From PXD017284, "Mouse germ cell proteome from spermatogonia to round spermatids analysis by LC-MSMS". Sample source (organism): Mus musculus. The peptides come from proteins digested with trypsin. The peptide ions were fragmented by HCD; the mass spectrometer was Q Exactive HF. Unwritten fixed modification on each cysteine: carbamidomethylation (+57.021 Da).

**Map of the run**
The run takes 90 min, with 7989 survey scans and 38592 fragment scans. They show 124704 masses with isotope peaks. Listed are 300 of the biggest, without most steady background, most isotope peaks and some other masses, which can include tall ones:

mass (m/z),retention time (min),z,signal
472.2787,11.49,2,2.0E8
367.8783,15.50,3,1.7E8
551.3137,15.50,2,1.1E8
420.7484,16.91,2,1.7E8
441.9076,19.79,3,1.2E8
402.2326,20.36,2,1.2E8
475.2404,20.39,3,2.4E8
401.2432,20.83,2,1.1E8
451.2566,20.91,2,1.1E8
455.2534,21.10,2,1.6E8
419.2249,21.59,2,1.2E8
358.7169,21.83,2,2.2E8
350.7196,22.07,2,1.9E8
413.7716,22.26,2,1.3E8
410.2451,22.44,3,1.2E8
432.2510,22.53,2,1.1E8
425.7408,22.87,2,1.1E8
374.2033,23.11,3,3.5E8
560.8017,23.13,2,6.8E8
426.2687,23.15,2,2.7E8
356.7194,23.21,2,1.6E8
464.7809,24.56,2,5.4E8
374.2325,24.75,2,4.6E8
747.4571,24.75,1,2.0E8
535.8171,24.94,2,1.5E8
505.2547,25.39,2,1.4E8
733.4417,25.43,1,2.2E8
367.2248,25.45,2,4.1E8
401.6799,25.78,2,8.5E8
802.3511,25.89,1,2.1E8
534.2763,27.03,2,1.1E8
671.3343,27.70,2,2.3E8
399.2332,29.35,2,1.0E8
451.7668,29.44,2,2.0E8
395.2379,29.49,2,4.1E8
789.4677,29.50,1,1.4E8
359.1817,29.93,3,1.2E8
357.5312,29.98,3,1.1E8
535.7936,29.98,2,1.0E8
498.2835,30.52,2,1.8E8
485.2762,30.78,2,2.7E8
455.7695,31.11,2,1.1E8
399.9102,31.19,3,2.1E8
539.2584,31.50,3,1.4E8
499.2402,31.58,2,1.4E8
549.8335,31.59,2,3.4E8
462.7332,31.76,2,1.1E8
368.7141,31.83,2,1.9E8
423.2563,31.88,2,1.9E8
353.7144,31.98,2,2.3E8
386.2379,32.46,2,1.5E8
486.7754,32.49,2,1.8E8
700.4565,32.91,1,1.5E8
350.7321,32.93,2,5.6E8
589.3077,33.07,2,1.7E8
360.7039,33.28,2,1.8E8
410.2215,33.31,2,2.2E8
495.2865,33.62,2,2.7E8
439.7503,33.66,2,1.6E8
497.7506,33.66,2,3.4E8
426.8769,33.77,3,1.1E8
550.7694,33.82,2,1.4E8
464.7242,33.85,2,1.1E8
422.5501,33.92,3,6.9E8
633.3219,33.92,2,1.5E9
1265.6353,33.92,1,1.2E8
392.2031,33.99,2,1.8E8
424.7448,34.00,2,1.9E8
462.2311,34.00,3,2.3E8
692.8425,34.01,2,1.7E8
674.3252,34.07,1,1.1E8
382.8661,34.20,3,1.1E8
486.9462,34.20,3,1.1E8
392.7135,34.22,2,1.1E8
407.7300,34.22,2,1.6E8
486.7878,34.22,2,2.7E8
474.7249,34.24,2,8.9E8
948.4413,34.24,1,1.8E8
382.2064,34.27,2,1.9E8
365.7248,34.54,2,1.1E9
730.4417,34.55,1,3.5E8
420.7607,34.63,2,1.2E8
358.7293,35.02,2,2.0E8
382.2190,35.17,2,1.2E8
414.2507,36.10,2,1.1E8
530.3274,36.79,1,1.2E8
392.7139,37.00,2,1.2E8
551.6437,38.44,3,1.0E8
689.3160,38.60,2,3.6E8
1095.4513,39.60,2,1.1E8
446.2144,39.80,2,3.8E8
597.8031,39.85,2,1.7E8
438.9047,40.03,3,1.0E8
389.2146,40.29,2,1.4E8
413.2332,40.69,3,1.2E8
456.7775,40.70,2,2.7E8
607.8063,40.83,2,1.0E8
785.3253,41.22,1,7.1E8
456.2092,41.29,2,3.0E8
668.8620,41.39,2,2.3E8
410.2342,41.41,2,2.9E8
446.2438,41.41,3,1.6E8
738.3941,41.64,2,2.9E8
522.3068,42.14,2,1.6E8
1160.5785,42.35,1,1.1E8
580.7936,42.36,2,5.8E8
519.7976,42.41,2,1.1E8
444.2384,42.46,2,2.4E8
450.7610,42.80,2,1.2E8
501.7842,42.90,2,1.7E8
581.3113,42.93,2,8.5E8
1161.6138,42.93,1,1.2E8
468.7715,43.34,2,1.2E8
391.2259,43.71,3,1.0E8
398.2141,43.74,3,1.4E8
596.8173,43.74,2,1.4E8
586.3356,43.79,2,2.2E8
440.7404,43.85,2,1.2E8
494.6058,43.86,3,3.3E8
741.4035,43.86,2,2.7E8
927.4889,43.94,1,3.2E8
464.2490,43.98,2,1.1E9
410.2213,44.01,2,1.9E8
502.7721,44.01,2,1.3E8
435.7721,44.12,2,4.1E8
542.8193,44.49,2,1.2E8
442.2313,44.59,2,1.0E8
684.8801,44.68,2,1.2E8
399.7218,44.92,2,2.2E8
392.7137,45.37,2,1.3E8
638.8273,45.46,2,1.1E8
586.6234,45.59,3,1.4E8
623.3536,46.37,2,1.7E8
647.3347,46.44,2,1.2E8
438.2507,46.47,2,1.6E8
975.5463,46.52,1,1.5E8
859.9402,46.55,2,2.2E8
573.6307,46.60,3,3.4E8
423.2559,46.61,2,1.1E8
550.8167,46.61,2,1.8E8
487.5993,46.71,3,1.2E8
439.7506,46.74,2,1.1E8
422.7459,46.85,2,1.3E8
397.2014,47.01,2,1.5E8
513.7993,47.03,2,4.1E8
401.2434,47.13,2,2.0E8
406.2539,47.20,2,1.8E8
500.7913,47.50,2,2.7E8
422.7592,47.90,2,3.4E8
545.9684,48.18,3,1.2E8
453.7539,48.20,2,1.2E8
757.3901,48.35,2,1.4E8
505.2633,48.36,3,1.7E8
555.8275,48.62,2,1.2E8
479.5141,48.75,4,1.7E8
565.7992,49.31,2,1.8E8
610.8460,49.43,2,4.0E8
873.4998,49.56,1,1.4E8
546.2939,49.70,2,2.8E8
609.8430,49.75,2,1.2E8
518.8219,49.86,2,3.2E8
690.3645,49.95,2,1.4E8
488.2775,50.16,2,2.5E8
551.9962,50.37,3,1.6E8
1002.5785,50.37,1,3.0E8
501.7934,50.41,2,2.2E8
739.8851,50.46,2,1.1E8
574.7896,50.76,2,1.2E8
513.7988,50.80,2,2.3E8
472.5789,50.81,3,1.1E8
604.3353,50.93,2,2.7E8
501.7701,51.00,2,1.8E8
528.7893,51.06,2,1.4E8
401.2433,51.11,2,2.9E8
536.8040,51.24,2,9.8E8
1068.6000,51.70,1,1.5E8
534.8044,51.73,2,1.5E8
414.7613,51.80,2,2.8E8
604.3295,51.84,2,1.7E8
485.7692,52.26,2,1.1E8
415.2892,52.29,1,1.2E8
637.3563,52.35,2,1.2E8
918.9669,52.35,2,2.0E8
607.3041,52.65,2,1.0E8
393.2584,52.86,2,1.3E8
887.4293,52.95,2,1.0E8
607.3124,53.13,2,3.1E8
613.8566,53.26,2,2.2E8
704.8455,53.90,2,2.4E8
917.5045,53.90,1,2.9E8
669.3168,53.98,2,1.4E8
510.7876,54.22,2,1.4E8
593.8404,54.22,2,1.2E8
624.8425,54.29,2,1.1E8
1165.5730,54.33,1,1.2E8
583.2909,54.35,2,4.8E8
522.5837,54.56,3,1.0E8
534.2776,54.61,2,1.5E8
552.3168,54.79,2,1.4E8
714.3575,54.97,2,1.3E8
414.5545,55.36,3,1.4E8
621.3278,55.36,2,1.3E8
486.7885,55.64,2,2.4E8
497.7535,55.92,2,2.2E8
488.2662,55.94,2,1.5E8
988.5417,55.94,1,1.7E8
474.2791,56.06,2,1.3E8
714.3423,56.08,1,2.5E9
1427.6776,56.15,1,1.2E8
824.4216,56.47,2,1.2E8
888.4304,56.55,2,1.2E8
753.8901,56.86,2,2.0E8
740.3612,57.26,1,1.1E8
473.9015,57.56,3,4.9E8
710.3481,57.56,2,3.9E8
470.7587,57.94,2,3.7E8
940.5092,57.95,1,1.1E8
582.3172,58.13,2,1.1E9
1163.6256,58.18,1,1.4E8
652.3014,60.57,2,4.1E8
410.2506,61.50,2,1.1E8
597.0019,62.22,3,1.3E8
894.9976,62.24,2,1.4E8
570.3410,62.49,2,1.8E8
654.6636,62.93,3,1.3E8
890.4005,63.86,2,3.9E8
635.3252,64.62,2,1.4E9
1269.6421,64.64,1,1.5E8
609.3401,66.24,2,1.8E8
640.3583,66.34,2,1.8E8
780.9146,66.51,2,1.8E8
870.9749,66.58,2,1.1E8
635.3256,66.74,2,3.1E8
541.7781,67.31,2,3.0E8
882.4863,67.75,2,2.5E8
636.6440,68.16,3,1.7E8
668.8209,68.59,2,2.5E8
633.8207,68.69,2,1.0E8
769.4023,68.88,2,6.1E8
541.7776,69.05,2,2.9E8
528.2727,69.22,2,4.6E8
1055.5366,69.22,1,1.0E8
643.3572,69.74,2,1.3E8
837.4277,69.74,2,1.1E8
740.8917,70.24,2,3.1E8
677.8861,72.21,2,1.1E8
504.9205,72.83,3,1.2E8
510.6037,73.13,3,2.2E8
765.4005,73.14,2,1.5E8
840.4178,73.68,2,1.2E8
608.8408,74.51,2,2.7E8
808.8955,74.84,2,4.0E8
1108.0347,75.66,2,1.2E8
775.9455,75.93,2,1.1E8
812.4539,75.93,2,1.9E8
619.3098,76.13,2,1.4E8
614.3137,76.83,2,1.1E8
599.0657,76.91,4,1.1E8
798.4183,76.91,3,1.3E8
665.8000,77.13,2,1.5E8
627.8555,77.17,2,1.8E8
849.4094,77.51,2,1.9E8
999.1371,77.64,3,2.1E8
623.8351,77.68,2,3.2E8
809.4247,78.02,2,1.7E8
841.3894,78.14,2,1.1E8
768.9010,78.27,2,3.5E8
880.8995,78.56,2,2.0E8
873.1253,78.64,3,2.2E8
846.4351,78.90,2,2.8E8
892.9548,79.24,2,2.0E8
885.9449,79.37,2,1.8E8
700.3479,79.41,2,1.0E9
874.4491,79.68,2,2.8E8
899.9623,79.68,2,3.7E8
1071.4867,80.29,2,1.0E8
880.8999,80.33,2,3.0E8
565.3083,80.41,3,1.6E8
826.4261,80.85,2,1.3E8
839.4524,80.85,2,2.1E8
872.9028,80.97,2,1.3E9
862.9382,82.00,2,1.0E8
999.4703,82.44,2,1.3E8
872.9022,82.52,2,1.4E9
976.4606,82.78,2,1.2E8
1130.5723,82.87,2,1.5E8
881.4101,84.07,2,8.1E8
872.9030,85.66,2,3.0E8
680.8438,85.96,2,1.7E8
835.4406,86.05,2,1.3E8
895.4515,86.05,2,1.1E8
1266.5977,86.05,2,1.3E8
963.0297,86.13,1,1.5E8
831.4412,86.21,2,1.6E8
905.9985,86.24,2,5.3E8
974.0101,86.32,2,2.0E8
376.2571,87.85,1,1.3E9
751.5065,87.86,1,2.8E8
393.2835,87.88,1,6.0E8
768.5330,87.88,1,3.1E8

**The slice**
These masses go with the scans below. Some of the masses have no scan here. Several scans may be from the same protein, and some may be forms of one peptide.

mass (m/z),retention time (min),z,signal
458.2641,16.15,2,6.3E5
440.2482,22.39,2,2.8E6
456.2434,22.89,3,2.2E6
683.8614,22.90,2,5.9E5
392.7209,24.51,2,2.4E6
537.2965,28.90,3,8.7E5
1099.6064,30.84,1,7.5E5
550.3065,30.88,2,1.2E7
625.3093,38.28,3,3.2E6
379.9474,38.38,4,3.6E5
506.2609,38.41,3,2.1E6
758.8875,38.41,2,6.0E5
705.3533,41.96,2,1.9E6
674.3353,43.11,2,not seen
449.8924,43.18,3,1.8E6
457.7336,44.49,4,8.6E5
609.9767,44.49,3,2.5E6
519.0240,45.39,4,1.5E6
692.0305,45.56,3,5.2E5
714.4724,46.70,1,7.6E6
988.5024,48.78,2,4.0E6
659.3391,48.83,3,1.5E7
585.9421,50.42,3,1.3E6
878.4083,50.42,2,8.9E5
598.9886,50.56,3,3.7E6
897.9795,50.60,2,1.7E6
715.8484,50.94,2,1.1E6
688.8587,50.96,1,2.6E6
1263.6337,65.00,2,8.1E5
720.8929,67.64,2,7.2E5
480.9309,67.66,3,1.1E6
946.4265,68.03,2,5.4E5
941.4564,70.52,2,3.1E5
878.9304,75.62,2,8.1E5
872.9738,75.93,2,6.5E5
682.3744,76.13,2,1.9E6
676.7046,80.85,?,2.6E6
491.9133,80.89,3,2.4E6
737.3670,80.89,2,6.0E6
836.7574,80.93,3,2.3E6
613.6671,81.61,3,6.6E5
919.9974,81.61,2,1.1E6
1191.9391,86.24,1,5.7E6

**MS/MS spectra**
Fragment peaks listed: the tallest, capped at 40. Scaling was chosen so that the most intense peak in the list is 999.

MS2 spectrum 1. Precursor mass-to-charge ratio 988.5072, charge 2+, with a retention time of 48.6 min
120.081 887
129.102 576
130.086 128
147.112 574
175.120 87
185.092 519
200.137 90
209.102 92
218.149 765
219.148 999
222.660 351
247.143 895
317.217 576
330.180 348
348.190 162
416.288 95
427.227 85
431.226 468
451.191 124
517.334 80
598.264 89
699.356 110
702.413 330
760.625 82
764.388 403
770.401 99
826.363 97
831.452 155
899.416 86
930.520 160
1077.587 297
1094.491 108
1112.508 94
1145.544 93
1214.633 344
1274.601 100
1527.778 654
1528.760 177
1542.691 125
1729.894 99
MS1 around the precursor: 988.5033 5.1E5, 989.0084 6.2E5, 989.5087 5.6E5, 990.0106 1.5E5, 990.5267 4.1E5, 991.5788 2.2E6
Ion assignments:
ion	m/z
y1 +K	147.112
y2 +A	218.149
y3 +V	317.217
y4 +V	416.288
y5 +T	517.334
y7 +GQ	702.413
y8 +E	831.452
y9 +V	930.520
y10 +F	1077.587
y11 +H	1214.633
y14 +PSE	1527.778
y14²⁺	764.388
b2 +FV	247.143
b3 +T	348.190
b8	899.416
b10 +FV	1145.544
b11 +E	1274.601
y1-H2O	129.102
y1-NH3	130.086
y2-H2O	200.137
b3-H2O	330.180
b4-H2O	431.226
a2	219.148
PS internal	185.092
PSEH internal	451.191
F immonium	120.081
Suggested sequence: FVTTPSEHFVEGQTVVAK (confidence 99%)

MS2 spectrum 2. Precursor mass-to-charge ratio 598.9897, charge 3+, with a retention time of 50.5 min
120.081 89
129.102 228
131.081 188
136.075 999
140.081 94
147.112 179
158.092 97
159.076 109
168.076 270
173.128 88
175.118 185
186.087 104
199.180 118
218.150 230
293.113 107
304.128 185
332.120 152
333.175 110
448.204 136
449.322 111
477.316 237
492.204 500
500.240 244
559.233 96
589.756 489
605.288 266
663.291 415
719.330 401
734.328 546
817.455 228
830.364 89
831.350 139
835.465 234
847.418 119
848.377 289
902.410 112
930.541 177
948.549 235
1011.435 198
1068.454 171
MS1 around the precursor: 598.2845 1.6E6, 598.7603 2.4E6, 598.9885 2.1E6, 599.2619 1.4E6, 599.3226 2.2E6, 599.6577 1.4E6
Ion assignments:
ion	m/z
y1 +K	147.112
y2 +A	218.150
y3 +D	333.175
y4 +D	448.204
y6 +SQ	663.291
y7 +A	734.328
y8 +L	847.418
b4	477.316
b8	835.465
b9 +L	948.549
y1-H2O	129.102
y5-NH3	559.233
b8-H2O	817.455
b9-H2O	930.541
a2	199.180
a4	449.322
Suggested sequence: LIIHPSSSLLASQDDAK (confidence 99%)

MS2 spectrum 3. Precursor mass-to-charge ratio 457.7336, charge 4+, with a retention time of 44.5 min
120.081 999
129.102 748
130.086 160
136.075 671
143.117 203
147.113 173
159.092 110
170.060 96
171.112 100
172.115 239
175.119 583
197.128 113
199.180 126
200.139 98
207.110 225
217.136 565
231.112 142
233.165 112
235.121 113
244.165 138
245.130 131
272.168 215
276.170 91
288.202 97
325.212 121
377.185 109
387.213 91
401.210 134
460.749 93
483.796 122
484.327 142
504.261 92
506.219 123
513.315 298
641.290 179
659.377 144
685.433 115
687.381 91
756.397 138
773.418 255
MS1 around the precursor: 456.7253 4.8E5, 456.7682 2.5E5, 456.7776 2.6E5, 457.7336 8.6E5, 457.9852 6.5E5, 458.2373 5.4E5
Ion assignments:
ion	m/z
y1 +R	175.119
y5	659.377
y6 +N	773.418
y6²⁺	387.213
y7²⁺ +F	460.749
y8²⁺ +S	504.261
b2 +KF	276.170
y3-NH3²⁺	200.139
y6-NH3	756.397
F immonium	120.081
Suggested sequence: KFLESTDSFNNELKR (confidence 90%)

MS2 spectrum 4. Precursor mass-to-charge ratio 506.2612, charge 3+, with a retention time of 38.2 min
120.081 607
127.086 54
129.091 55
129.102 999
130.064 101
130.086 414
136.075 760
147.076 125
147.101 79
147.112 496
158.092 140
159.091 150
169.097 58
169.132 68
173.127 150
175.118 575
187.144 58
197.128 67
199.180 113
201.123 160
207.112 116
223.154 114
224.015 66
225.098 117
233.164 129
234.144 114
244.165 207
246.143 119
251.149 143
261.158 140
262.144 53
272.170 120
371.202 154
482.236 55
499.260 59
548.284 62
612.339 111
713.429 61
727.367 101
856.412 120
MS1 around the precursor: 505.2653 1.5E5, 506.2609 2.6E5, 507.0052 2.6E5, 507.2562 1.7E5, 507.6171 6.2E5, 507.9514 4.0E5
Ion assignments:
ion	m/z
y1 +K	147.112
y2 +S	234.144
y3 +H	371.202
y4 +Q	499.260
y5 +I	612.339
y6 +D	727.367
y7 +E	856.412
b5	548.284
y1-H2O	129.102
y1-NH3	130.086
y4-NH3	482.236
F immonium	120.081
Suggested sequence: KANFSLEDIQHSK (confidence 99%)

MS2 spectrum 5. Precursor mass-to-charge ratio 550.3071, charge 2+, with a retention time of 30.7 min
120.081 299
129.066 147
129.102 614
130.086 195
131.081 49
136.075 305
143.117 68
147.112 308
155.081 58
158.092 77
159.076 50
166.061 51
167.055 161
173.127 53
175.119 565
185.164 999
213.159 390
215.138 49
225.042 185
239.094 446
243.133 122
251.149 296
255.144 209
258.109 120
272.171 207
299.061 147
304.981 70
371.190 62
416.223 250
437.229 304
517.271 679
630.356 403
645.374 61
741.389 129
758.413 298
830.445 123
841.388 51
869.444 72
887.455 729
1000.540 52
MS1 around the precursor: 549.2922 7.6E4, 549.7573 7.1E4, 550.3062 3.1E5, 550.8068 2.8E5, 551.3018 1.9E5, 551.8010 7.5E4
Ion assignments:
ion	m/z
y1 +R	175.119
y2 +P	272.171
y4 +GS	416.223
y5 +T	517.271
y6 +I	630.356
y7 +Q	758.413
y8 +E	887.455
y9 +I	1000.540
b2 +VI	213.159
y1-NH3	158.092
y2-NH3	255.144
y7-NH3	741.389
y8-H2O	869.444
a2	185.164
TG-CO internal	131.081
TG internal	159.076
IT internal	215.138
IE internal	243.133
EQ internal	258.109
IEQ internal	371.190
Suggested sequence: VIEQITGSPR (confidence 99%)

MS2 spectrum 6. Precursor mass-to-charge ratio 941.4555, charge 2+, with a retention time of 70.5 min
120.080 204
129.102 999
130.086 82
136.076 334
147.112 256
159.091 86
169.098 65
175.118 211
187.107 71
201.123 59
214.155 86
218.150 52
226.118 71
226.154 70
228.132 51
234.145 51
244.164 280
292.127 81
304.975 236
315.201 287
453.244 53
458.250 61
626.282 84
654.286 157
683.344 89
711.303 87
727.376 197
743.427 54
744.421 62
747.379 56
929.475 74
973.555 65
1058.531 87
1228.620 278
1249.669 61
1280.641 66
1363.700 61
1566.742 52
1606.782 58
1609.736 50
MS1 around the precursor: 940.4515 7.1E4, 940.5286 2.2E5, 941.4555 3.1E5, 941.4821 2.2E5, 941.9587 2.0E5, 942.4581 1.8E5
Ion assignments:
ion	m/z
y1 +R	175.118
y3 +PW	458.250
y6 +PTA	727.376
y8 +TT	929.475
y9 +E	1058.531
y11 +GL	1228.620
y12²⁺ +H	683.344
b5	654.286
b6 +G	711.303
Y immonium	136.076
W immonium	159.091
Suggested sequence: [Gln->pyro-Glu]-QYLEHGLETTPTAPWR (confidence 99%)

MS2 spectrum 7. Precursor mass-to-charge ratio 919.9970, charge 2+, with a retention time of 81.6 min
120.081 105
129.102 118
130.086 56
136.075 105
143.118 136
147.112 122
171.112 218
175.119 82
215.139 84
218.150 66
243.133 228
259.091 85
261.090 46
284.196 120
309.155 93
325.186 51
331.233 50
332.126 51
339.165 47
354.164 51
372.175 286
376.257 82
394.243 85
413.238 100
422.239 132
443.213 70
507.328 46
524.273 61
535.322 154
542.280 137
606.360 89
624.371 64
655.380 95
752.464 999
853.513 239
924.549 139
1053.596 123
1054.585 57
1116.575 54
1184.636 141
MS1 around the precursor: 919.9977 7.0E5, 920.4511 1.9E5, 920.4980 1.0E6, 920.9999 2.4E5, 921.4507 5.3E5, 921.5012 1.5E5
Ion assignments:
ion	m/z
y1 +K	147.112
y2 +A	218.150
y3 +L	331.233
y7	752.464
y8 +T	853.513
y9 +A	924.549
y10 +E	1053.596
y11 +M	1184.636
b2 +AV	171.112
b3 +L	284.196
b4 +E	413.238
b5 +E	542.280
y1-H2O	129.102
y1-NH3	130.086
b5-H2O	524.273
a2	143.118
LE-CO internal	215.139
LE internal	243.133
EE internal	259.091
ME internal	261.090
PPN internal	309.155
PNL internal	325.186
MEA internal	332.126
LEE-H2O internal	354.164
LEE internal	372.175
PPNL internal	422.239
PPNLL internal	535.322
PPNLLA internal	606.360
Suggested sequence: AVLEELMEATPPNLLAK (confidence 99%)

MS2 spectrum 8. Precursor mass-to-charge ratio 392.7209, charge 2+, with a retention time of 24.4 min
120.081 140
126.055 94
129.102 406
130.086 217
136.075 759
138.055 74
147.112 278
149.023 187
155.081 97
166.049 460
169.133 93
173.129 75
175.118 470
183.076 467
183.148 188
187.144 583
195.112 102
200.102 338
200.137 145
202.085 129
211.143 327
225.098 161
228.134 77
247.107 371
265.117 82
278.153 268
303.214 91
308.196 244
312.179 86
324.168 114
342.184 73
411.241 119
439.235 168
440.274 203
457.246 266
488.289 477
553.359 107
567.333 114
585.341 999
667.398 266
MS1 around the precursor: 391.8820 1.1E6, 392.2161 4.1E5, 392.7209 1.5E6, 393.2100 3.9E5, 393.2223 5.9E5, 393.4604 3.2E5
Ion assignments:
ion	m/z
y1 +K	147.112
y2 +M	278.153
y4 +PL	488.289
y5 +P	585.341
b2 +AQ	200.102
y1-H2O	129.102
y1-NH3	130.086
b2-NH3	183.076
PPL internal	308.196
PLM internal	342.184
PPLM internal	439.235
Suggested sequence: AQPPLMK (confidence 95%)

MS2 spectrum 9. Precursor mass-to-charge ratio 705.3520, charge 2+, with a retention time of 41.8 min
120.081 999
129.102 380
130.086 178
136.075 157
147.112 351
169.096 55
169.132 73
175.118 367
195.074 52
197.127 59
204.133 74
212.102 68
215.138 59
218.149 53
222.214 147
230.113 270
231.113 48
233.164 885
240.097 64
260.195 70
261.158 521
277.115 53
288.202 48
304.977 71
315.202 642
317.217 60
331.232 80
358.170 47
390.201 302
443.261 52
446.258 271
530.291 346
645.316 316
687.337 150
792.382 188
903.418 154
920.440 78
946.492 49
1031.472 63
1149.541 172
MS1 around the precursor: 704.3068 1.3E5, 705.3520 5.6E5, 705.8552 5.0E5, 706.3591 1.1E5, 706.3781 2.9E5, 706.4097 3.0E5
Ion assignments:
ion	m/z
y1 +K	147.112
y2 +A	218.149
y3 +P	315.202
y4 +Q	443.261
y5 +S	530.291
y6 +N[Deamidated]	645.316
y7 +F	792.382
y8 +Q	920.440
y10 +TQ	1149.541
b2 +FL	261.158
y1-H2O	129.102
y1-NH3	130.086
y8-NH3	903.418
y9-NH3	1031.472
a2	233.164
PA internal	169.096
LT-H2O internal	197.127
TQ-H2O internal	212.102
LT internal	215.138
TQ internal	230.113
TQQ internal	358.170
F immonium	120.081
Suggested sequence: FLTQQFN[Deamidated]SQPAK (confidence 99%)

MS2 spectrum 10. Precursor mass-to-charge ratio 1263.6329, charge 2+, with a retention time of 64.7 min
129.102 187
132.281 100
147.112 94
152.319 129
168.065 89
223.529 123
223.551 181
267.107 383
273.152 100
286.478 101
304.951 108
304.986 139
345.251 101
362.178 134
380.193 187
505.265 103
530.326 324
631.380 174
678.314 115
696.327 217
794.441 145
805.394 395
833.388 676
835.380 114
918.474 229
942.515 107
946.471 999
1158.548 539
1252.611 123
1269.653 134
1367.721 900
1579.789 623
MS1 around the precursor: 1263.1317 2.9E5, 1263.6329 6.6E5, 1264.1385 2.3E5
Ion assignments:
ion	m/z
y1 +K	147.112
y3 +VV	345.251
y5 +GQ	530.326
y6 +T	631.380
y7 +Y	794.441
y12	1367.721
y14 +PD	1579.789
b2 +HE	267.107
b3 +L	380.193
b6 +STQ	696.327
b7 +H	833.388
b8 +I	946.471
b10 +PD	1158.548
y1-H2O	129.102
b3-H2O	362.178
b6-H2O	678.314
a7	805.394
a8	918.474
Suggested sequence: HELSTQHIPDPETVFYTGQVVK via the M+1 peak (confidence 99%)

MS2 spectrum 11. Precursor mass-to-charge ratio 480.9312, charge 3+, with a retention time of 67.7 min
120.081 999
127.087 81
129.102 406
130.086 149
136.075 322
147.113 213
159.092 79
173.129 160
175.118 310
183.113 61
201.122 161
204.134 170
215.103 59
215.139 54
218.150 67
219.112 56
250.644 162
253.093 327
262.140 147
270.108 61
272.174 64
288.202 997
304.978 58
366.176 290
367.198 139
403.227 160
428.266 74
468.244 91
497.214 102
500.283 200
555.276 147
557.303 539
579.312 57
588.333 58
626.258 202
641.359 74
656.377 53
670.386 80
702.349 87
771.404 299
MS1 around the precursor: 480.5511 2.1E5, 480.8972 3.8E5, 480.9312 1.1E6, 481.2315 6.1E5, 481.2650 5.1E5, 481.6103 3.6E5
Ion assignments:
ion	m/z
y1 +R	175.118
y2 +I	288.202
y3 +D	403.227
y4 +P	500.283
y4²⁺	250.644
y6 +IG	670.386
b3 +KWL	428.266
b4 +E	557.303
b5 +V	656.377
b6 +D	771.404
GPD internal	270.108
W immonium	159.092
Suggested sequence: KWLEVDIGPDIR (confidence 99%)
Likely interfering peptide: DHIMEIFSTYGK, charge 3, m/z 480.90; its peaks: y1 147.113, y2 204.134, b2 253.093, b3 366.176, y3 367.198, y4 468.244, b4 497.214, y5 555.276, b5 626.258, y6 702.349

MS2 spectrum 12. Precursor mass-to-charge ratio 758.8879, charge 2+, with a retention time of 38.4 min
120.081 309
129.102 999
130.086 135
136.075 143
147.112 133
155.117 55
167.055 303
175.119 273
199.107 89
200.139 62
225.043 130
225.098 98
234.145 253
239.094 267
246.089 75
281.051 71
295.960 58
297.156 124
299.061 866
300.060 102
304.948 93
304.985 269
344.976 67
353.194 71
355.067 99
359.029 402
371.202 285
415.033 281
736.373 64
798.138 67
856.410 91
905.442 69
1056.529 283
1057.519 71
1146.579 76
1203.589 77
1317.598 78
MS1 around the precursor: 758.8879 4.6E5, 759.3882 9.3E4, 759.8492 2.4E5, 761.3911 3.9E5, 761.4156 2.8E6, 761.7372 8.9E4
The same neutral mass as scan 4, at another charge and at about the same time. Shared peaks include that scan's y1, y2, y3 and y7.
Ion assignments:
ion	m/z
y1 +K	147.112
y2 +S	234.145
y3 +H	371.202
y7	856.410
y9 +SL	1056.529
y10 +F	1203.589
b2 +KA	200.139
b8	905.442
b10 +IQ	1146.579
y1-H2O	129.102
y1-NH3	130.086
y3-H2O	353.194
b3-NH3	297.156
F immonium	120.081
Suggested sequence: KANFSLEDIQHSK (confidence 99%)

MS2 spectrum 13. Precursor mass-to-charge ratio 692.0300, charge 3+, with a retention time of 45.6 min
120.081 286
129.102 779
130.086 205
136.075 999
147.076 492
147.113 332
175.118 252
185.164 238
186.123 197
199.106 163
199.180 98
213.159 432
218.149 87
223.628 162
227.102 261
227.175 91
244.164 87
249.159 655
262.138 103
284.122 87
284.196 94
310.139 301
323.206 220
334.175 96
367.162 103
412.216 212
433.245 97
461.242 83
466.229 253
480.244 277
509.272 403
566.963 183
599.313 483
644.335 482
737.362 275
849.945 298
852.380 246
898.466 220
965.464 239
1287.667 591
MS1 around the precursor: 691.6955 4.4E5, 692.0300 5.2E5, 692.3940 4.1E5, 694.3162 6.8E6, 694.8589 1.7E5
Ion assignments:
ion	m/z
y1 +R	175.118
y4 +QSA	461.242
y7 +DEF	852.380
y8 +L	965.464
y11 +PPK	1287.667
y11²⁺	644.335
y15²⁺	849.945
y15³⁺	566.963
y16²⁺ +P	898.466
y16³⁺	599.313
a2	249.159
GK internal	186.123
PE-CO internal	199.106
PE internal	227.102
PEG internal	284.122
KPP internal	323.206
PEGK internal	412.216
PPEGK internal	509.272
F immonium	120.081
Y immonium	136.075
Suggested sequence: YIPPEGKPPKLDEFQSAR via the M+2 peak (confidence 90%)

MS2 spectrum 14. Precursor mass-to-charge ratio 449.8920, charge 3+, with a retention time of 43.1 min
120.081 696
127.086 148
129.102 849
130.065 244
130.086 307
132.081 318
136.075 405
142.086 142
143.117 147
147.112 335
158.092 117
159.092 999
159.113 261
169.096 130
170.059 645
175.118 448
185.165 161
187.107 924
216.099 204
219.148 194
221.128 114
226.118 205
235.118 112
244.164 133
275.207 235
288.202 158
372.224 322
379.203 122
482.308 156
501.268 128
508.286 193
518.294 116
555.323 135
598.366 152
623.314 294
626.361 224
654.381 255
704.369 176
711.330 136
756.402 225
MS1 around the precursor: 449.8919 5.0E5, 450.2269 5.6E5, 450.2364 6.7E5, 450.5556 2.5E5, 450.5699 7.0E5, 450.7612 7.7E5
Ion assignments:
ion	m/z
y1 +K	147.112
y2 +K	275.207
y4 +QD	518.294
y5 +W	704.369
y1-H2O	129.102
y1-NH3	130.086
y3-H2O	372.224
y3-NH3²⁺	187.107
y4-NH3	501.268
W immonium	159.092
Suggested sequence: WESQLWQDKK (confidence 90%)

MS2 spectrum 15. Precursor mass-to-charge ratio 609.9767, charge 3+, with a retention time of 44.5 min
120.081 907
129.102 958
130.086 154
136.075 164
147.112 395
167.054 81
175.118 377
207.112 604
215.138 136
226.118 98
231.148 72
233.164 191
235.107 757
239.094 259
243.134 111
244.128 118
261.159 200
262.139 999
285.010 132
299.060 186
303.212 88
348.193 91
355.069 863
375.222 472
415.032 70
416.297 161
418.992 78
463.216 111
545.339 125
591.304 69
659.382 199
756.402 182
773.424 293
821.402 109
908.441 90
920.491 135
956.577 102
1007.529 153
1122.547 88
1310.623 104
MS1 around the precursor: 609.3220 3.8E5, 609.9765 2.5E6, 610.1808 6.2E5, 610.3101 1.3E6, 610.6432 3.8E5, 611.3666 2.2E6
Same neutral mass as scan 3, in a different charge state and at about the same time. Shared peaks include that scan's y1, y5 and y6.
Ion assignments:
ion	m/z
y1 +R	175.118
y2 +K	303.212
y3 +L	416.297
y4 +E	545.339
y5 +N	659.382
y6 +N	773.424
y7 +F	920.491
y8 +S	1007.529
y9 +D	1122.547
y11 +ST	1310.623
b7	821.402
b8 +S	908.441
y6-NH3	756.402
F immonium	120.081
Suggested sequence: KFLESTDSFNNELKR (confidence 99%)

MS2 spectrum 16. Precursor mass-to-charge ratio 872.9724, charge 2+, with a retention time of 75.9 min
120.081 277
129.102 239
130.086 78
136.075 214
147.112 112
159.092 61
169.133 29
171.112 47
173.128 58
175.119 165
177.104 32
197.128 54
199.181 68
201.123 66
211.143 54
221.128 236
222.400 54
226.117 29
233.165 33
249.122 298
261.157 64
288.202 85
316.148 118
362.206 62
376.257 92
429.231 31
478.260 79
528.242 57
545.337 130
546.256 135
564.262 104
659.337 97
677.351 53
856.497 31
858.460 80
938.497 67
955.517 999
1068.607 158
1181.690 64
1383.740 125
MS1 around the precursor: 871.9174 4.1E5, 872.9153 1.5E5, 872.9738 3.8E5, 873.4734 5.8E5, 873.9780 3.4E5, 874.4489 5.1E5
Ion assignments:
ion	m/z
y1 +R	175.119
y2 +L	288.202
y4 +KE	545.337
y7 +PTD	858.460
y8 +P	955.517
y8²⁺	478.260
y9 +L	1068.607
y10 +L	1181.690
y12 +SD	1383.740
b2 +TF	249.122
b3 +I	362.206
b5 +SD	564.262
b6 +L	677.351
y8-NH3	938.497
b5-H2O	546.256
b6-H2O	659.337
a2	221.128
IS-CO internal	173.128
IS internal	201.123
LP internal	211.143
FI-CO internal	233.165
FI internal	261.157
ISD internal	316.148
ISDL internal	429.231
F immonium	120.081
Suggested sequence: TFISDLLPPTDKELR (confidence 99%)

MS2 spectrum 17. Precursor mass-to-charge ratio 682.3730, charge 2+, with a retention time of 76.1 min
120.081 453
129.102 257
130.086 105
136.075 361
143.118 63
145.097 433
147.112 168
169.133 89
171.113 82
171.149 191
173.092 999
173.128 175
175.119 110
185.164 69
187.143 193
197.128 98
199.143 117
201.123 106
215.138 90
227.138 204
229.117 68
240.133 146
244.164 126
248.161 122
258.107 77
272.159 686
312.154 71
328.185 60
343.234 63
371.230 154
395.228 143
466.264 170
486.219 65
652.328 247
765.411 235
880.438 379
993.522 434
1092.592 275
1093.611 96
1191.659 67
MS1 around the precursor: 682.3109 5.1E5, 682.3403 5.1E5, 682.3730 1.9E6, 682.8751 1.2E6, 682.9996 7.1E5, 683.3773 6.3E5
Ion assignments:
ion	m/z
y1 +K	147.112
y2 +T	248.161
y3 +F	395.228
y4 +A	466.264
y6 +GE	652.328
y7 +L	765.411
y8 +D	880.438
y9 +I	993.522
y10 +V	1092.592
y11 +V	1191.659
b2 +TA	173.092
b3 +V	272.159
b4 +V	371.230
y1-H2O	129.102
y1-NH3	130.086
a2	145.097
a3	244.164
a4	343.234
AV-CO internal	143.118
AV internal	171.113
VV-CO internal	171.149
VV internal	199.143
ID-CO internal	201.123
ID internal	229.117
GEA internal	258.107
VID internal	328.185
F immonium	120.081
Suggested sequence: TAVVIDLGEAFTK (confidence 99%)

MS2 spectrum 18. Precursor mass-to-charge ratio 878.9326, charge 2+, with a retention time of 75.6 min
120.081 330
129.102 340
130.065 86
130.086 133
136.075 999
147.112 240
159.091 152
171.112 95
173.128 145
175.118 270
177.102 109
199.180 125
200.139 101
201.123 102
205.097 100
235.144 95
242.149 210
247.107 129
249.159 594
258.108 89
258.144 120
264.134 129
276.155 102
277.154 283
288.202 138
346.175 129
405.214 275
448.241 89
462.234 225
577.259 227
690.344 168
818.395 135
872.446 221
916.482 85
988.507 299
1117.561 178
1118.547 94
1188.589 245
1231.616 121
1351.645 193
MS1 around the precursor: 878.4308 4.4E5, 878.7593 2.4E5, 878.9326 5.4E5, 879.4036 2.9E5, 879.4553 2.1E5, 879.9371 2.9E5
Ion assignments:
ion	m/z
y1 +K	147.112
y2 +E	276.155
y3 +W	462.234
y4 +D	577.259
y5 +I	690.344
y6 +Q	818.395
y8 +GL	988.507
y9 +E	1117.561
y10 +A	1188.589
y11 +Y	1351.645
b2 +YL	277.154
b3 +Q	405.214
y1-H2O	129.102
y1-NH3	130.086
y2-H2O	258.144
a2	249.159
GL internal	171.112
LQ internal	242.149
AEG internal	258.108
Y immonium	136.075
W immonium	159.091
Suggested sequence: YLQYAEGLQIDWEK via the M+1 peak (confidence 99%)

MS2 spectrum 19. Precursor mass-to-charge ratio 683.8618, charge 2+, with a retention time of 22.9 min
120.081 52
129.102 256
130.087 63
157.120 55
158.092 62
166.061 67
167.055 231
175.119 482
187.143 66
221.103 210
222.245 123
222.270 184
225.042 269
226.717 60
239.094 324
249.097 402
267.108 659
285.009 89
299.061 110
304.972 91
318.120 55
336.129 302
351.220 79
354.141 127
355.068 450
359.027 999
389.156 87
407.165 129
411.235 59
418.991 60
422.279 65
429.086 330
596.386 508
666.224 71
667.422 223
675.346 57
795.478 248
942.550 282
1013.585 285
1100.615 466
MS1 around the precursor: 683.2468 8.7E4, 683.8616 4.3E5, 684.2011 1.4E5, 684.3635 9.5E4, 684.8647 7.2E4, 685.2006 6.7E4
Ion assignments:
ion	m/z
y1 +R	175.119
y5	596.386
y6 +A	667.422
y7 +Q	795.478
y8 +F	942.550
y9 +A	1013.585
y10 +S	1100.615
b2 +EH	267.108
b3 +S	354.141
y1-NH3	158.092
b2-H2O	249.097
b3-H2O	336.129
b4-H2O	407.165
parent-NH3²⁺	675.346
F immonium	120.081
Suggested sequence: EHSAFQAPPVKR (confidence 99%)

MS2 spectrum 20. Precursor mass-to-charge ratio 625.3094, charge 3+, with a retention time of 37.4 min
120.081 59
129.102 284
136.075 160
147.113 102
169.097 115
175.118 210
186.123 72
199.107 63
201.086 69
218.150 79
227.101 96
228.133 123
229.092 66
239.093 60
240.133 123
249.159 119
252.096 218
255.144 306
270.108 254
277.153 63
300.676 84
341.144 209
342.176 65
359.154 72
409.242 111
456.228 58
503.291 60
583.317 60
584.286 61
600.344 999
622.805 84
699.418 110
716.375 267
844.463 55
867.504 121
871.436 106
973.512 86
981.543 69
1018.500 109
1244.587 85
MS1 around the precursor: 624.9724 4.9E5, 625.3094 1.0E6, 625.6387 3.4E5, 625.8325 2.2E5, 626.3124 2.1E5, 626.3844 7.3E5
Ion assignments:
ion	m/z
y1 +R	175.118
y4 +HGS	456.228
y5 +Q	584.286
y8 +TSV	871.436
y9 +F	1018.500
y11 +PE	1244.587
y11²⁺	622.805
b2 +IN	228.133
b3 +N	342.176
F immonium	120.081
Suggested sequence: INNVTSPEFTSVQHGSR via the M+1 peak (confidence 99%)

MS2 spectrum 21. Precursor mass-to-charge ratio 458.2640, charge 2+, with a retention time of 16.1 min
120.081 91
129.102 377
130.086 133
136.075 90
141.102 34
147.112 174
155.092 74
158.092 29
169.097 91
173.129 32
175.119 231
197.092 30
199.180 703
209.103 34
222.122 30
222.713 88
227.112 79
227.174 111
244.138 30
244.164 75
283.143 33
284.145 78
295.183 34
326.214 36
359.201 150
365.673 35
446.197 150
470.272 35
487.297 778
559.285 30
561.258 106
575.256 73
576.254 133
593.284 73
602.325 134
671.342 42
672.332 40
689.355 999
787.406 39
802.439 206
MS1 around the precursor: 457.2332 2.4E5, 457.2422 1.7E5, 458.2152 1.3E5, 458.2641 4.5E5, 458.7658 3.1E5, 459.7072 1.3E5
Ion assignments:
ion	m/z
y1 +K	147.112
y2 +P	244.164
y4 +SR	487.297
y5 +D	602.325
y6 +S	689.355
y7 +L	802.439
b2 +LL	227.174
y1-H2O	129.102
y1-NH3	130.086
y4-NH3	470.272
y6-H2O	671.342
y6-NH3	672.332
a2	199.180
SR internal	244.138
SDSR internal	446.197
Suggested sequence: LLSDSRPK (confidence 99%)

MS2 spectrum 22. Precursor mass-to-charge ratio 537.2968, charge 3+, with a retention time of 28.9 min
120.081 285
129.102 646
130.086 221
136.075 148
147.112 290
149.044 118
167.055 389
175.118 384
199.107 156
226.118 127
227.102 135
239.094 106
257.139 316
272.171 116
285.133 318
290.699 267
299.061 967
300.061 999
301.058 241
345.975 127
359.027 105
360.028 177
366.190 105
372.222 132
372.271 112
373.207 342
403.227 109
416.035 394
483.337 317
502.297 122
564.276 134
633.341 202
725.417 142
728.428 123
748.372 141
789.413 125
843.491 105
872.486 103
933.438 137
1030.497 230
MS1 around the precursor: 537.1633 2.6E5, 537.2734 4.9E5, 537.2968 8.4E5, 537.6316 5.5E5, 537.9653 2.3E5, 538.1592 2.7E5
Ion assignments:
ion	m/z
y1 +R	175.118
y3 +VE	403.227
y4 +V	502.297
y5 +M	633.341
y6 +D	748.372
y8 +GQ	933.438
y9 +P	1030.497
y10²⁺ +P	564.276
b4	483.337
b5²⁺ +P	290.699
b2-NH3²⁺	120.081
Suggested sequence: RVVKPPGQDMVVER (confidence 99%)

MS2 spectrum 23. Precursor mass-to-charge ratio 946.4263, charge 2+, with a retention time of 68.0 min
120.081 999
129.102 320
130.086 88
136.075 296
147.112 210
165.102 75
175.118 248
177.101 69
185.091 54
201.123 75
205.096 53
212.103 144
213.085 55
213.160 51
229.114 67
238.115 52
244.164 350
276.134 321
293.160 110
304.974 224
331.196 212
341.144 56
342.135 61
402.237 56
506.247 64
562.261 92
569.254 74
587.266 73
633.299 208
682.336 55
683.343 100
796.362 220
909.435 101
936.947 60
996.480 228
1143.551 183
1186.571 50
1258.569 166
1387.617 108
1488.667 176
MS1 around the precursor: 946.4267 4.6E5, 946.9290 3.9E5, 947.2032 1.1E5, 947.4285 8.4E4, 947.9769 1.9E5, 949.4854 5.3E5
Ion assignments:
ion	m/z
y1 +K	147.112
y2 +P	244.164
y3 +S	331.196
y4 +A	402.237
y5 +C	562.261
y6 +A	633.299
y7 +Y	796.362
y8 +L	909.435
y9 +S	996.480
y10 +F	1143.551
y11 +D	1258.569
y12 +E	1387.617
y13 +T	1488.667
b3 +AGF	276.134
y1-H2O	129.102
y1-NH3	130.086
GF-CO internal	177.101
SP internal	185.091
SL internal	201.123
GF internal	205.096
F immonium	120.081
Y immonium	136.075
Suggested sequence: AGFQTEDFSLYACASPK (confidence 99%)

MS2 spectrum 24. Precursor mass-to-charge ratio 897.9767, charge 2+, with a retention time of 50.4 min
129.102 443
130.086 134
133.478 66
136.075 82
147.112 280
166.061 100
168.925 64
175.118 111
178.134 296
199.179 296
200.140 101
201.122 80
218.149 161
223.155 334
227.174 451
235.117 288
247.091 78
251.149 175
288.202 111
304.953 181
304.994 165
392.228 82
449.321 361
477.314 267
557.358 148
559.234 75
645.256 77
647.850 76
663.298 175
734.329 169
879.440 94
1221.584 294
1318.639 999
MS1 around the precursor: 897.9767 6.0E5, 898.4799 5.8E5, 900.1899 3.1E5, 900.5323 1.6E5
Same neutral mass as scan 2, at another charge and at about the same time. Recurring here: that scan's b4, y1, y2, y6 and y7.
Ion assignments:
ion	m/z
y1 +K	147.112
y2 +A	218.149
y6	663.298
y7 +A	734.329
y12	1221.584
y13 +P	1318.639
b2 +LI	227.174
b4 +IH	477.314
y1-H2O	129.102
y1-NH3	130.086
y2-H2O	200.140
y2-NH3	201.122
y5-NH3	559.234
a2	199.179
a4	449.321
IH-CO internal	223.155
HP internal	235.117
IH internal	251.149
Suggested sequence: LIIHPSSSLLASQDDAK (confidence 90%)

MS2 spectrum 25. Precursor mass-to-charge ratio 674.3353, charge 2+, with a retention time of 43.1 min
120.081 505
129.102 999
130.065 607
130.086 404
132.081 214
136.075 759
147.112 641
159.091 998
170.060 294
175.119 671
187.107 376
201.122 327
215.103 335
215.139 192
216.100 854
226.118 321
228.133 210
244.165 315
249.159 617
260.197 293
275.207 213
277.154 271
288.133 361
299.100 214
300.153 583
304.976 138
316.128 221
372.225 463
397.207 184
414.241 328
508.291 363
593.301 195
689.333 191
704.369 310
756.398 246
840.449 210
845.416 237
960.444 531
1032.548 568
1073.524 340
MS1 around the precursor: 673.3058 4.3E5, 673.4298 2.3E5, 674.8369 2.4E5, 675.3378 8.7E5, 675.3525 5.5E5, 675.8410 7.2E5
Same neutral mass as scan 14, at another charge and at about the same time. Shared peaks include scan 14's y1, y2 and y5.
Ion assignments:
ion	m/z
y1 +K	147.112
y2 +K	275.207
y5 +WQD	704.369
y8 +SQL	1032.548
b2 +WE	316.128
y1-H2O	129.102
y1-NH3	130.086
y3-H2O	372.225
a2	288.133
W immonium	159.091
Suggested sequence: WESQLWQDKK (confidence 90%)

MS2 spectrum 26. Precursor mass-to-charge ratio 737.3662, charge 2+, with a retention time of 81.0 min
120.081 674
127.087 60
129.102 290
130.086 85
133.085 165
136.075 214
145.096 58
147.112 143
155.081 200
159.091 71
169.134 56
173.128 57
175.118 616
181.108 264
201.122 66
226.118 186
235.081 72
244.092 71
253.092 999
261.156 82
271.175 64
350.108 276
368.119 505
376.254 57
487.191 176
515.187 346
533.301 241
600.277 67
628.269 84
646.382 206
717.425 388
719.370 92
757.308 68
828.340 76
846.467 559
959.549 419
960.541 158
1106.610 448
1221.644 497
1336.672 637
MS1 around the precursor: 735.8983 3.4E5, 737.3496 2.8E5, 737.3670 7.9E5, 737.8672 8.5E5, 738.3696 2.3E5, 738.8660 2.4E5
Ion assignments:
ion	m/z
y1 +R	175.118
y5	533.301
y6 +I	646.382
y7 +A	717.425
y8 +E	846.467
y9 +L	959.549
y10 +F	1106.610
y11 +D	1221.644
y12 +D	1336.672
b2 +HD	253.092
b3 +D	368.119
b4 +F	515.187
b5 +L	628.269
b6 +E	757.308
b7 +A	828.340
y2-NH3	271.175
b2-H2O	235.081
b3-H2O	350.108
a4	487.191
a5	600.277
IS-CO internal	173.128
IS internal	201.122
F immonium	120.081
Suggested sequence: HDDFLEAISSALR (confidence 99%)

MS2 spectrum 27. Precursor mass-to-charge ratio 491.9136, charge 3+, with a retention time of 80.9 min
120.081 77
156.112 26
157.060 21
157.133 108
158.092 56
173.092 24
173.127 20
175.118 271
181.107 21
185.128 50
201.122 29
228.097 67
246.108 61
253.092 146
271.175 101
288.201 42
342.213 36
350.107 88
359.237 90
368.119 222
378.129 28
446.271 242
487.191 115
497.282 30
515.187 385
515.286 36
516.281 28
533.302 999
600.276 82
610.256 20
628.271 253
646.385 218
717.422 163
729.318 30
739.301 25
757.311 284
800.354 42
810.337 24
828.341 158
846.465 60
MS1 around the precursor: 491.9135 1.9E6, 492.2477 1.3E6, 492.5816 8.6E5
Same neutral mass as scan 26, at another charge and at about the same time. The peaks in common include that scan's b4, b5, b6, y1, y5, y6, y7 and y8.
Ion assignments:
ion	m/z
y1 +R	175.118
y2 +L	288.201
y3 +A	359.237
y4 +S	446.271
y5 +S	533.302
y6 +I	646.385
y7 +A	717.422
y8 +E	846.465
b2 +HD	253.092
b3 +D	368.119
b4 +F	515.187
b5 +L	628.271
b6 +E	757.311
y1-NH3	158.092
y2-NH3	271.175
y3-NH3	342.213
y5-H2O	515.286
y5-NH3	516.281
b3-H2O	350.107
b5-H2O	610.256
b6-H2O	739.301
b7-H2O	810.337
a4	487.191
a5	600.276
a6	729.318
AI-CO internal	157.133
IS-CO internal	173.127
AI internal	185.128
IS internal	201.122
SSA-H2O internal	228.097
SSA internal	246.108
DDF internal	378.129
F immonium	120.081
Suggested sequence: HDDFLEAISSALR (confidence 99%)

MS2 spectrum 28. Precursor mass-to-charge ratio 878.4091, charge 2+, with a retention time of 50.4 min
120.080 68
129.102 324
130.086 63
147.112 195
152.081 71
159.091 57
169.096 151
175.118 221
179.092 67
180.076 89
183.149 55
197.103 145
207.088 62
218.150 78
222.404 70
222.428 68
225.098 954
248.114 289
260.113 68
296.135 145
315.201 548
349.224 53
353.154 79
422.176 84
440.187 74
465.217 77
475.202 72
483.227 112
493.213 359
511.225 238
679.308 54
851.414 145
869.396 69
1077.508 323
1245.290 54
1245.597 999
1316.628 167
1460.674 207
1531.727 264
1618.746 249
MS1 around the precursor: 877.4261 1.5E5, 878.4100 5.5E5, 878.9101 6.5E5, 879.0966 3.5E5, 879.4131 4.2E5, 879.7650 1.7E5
Ion assignments:
ion	m/z
y1 +R	175.118
y7	851.414
y9 +PE	1077.508
y11 +PA	1245.597
y12 +A	1316.628
y14 +GS	1460.674
y15 +A	1531.727
y16 +S	1618.746
b2 +HS	225.098
b3 +A	296.135
b4 +G	353.154
b5 +S	440.187
b6 +A	511.225
b8 +PA	679.308
b2-H2O	207.088
b5-H2O	422.176
b6-H2O	493.213
a2	197.103
a6	483.227
parent-H2O²⁺	869.396
AP internal	169.096
F immonium	120.080
W immonium	159.091
Suggested sequence: HSAGSAPAPEAFWNASR (confidence 99%)

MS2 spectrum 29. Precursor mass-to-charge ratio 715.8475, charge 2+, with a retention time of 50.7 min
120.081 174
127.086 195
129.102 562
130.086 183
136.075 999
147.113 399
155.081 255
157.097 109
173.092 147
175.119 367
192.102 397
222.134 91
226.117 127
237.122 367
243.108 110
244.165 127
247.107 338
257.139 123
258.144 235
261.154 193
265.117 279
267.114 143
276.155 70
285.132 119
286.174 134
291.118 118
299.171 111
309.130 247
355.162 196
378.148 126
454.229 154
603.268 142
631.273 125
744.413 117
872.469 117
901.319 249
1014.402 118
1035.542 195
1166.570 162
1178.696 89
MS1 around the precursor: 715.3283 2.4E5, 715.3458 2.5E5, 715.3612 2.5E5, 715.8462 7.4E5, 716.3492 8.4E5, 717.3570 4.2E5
Ion assignments:
ion	m/z
y1 +K	147.113
y2 +E	276.155
y6	744.413
y7 +Q	872.469
y8 +Y	1035.542
y9 +M	1166.570
b2 +YT	265.117
y1-H2O	129.102
y1-NH3	130.086
y2-H2O	258.144
b2-H2O	247.107
b3-H2O	378.148
a2	237.122
QN internal	243.108
Y immonium	136.075
Suggested sequence: YTMYQNQLLEK (confidence 99%)

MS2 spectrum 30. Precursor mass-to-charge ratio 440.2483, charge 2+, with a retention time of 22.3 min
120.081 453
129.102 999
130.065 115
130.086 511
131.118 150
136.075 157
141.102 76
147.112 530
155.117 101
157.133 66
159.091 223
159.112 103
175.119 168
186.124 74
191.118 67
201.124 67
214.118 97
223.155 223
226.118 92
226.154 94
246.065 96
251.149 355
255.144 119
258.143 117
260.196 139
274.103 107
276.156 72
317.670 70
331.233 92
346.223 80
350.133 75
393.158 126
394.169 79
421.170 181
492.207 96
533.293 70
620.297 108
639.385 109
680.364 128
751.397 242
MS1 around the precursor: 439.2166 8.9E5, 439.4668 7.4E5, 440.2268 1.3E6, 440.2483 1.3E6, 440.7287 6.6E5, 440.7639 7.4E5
Ion assignments:
ion	m/z
y1 +K	147.112
y2 +I	260.196
y3 +A	331.233
y5 +SD	533.293
y6 +F	680.364
y7 +A	751.397
b6	620.297
y1-H2O	129.102
y1-NH3	130.086
y5-H2O²⁺	258.143
SDA internal	274.103
FSD internal	350.133
AFSD internal	421.170
F immonium	120.081
Suggested sequence: KAFSDAIK (confidence 99%)

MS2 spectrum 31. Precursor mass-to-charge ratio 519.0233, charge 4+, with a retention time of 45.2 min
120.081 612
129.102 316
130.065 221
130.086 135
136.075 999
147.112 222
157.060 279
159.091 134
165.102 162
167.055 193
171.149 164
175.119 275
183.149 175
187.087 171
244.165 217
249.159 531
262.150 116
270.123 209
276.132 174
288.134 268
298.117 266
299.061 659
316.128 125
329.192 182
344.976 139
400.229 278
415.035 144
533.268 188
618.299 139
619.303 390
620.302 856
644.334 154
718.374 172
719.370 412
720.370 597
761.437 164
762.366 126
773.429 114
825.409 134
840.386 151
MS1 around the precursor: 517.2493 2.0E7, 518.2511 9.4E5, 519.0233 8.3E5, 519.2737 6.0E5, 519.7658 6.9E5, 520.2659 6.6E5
Ion assignments:
ion	m/z
y1 +R	175.119
y11²⁺	644.334
a2	249.159
F immonium	120.081
Y immonium	136.075
Suggested sequence: YIPPEGKPPKLDEFQSAR via the M+1 peak (confidence 25%)

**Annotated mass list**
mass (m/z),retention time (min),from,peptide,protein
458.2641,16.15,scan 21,LLSDSRPK,Pdcd11
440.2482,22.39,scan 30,KAFSDAIK,Rnf216
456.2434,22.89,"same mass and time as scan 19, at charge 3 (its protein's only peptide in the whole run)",EHSAFQAPPVKR,Tram1 (rests on one peptide)
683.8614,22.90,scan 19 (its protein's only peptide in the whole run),EHSAFQAPPVKR,Tram1 (rests on one peptide)
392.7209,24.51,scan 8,AQPPLMK,Actr10
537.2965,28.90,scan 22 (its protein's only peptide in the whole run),RVVKPPGQDMVVER,Ccdc138 (rests on one peptide)
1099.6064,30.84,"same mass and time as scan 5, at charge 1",VIEQITGSPR,Radx
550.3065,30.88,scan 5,VIEQITGSPR,Radx
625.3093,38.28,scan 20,INNVTSPEFTSVQHGSR via the M+1 peak,Smg1
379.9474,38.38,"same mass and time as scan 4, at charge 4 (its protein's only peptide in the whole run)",KANFSLEDIQHSK,Hsd17b7 (rests on one peptide)
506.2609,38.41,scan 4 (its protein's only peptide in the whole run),KANFSLEDIQHSK,Hsd17b7 (rests on one peptide)
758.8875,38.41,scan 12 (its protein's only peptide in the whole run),KANFSLEDIQHSK,Hsd17b7 (rests on one peptide)
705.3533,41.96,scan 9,FLTQQFN[Deamidated]SQPAK,Radx
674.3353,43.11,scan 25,WESQLWQDKK,Radx
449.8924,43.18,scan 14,WESQLWQDKK,Radx
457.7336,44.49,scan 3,KFLESTDSFNNELKR,Smarce1
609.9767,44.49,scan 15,KFLESTDSFNNELKR,Smarce1
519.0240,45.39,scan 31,YIPPEGKPPKLDEFQSAR via the M+1 peak (only a guess),"Radx, if the peptide is right"
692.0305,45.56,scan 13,YIPPEGKPPKLDEFQSAR via the M+2 peak,Radx
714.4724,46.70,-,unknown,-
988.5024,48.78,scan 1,FVTTPSEHFVEGQTVVAK,Pdcd11
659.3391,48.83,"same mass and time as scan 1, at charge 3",FVTTPSEHFVEGQTVVAK,Pdcd11
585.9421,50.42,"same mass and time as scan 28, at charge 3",HSAGSAPAPEAFWNASR,Radx
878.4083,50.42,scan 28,HSAGSAPAPEAFWNASR,Radx
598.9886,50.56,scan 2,LIIHPSSSLLASQDDAK,Rnf216
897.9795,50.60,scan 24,LIIHPSSSLLASQDDAK,Rnf216
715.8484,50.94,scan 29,YTMYQNQLLEK,Smg1
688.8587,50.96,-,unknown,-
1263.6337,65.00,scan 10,HELSTQHIPDPETVFYTGQVVK via the M+1 peak,Pdcd11
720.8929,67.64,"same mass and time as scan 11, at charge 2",KWLEVDIGPDIR,Pdcd11
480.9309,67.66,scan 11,KWLEVDIGPDIR,Pdcd11
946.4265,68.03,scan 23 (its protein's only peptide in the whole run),AGFQTEDFSLYACASPK,Braf (rests on one peptide)
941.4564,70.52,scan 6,[Gln->pyro-Glu]-QYLEHGLETTPTAPWR,Smg1
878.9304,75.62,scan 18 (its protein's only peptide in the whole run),YLQYAEGLQIDWEK via the M+1 peak,Ift80 (rests on one peptide)
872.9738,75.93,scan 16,TFISDLLPPTDKELR,Heatr3
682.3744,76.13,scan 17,TAVVIDLGEAFTK,Actr10
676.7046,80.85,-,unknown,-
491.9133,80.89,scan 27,HDDFLEAISSALR,Heatr3
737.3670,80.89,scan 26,HDDFLEAISSALR,Heatr3
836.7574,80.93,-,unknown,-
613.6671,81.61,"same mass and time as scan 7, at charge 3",AVLEELMEATPPNLLAK,Smg1
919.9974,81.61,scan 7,AVLEELMEATPPNLLAK,Smg1
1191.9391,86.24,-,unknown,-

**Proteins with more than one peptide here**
- Scans 1, 10, 11 and 21: 4 peptides of Protein RRP5 homolog (Pdcd11, Q6NS46). These scans cover residues 572-593, 612-619, 765-782 and 1175-1186 of its 1862 residues.
- Scans 2, 24 and 30: 2 peptides of E3 ubiquitin-protein ligase RNF216 (Rnf216, P58283). These scans cover residues 323-339 and 394-401 of its 853 residues.
- Scans 5, 9, 13, 14, 25 and 28: 5 peptides of RPA-related protein RADX (Radx, Q8C779). These scans cover residues 49-58, 566-582, 678-687 and 715-744 of its 850 residues. Scan 31 may belong here too.
- Scans 6, 7, 20 and 29: 4 peptides of Serine/threonine-protein kinase SMG1 (Smg1, Q8BKX6). These scans cover residues 108-124, 1397-1407, 1803-1818 and 2280-2296 of its 3658 residues.
- Scans 8 and 17: 2 peptides of Actin-related protein 10 (Actr10, Q9QZB7). These scans cover residues 14-26 and 404-410 of its 417 residues.
- Scans 16, 26 and 27: 2 peptides of HEAT repeat-containing protein 3 (Heatr3, Q8BQM4). These scans cover residues 339-353 and 507-519 of its 679 residues.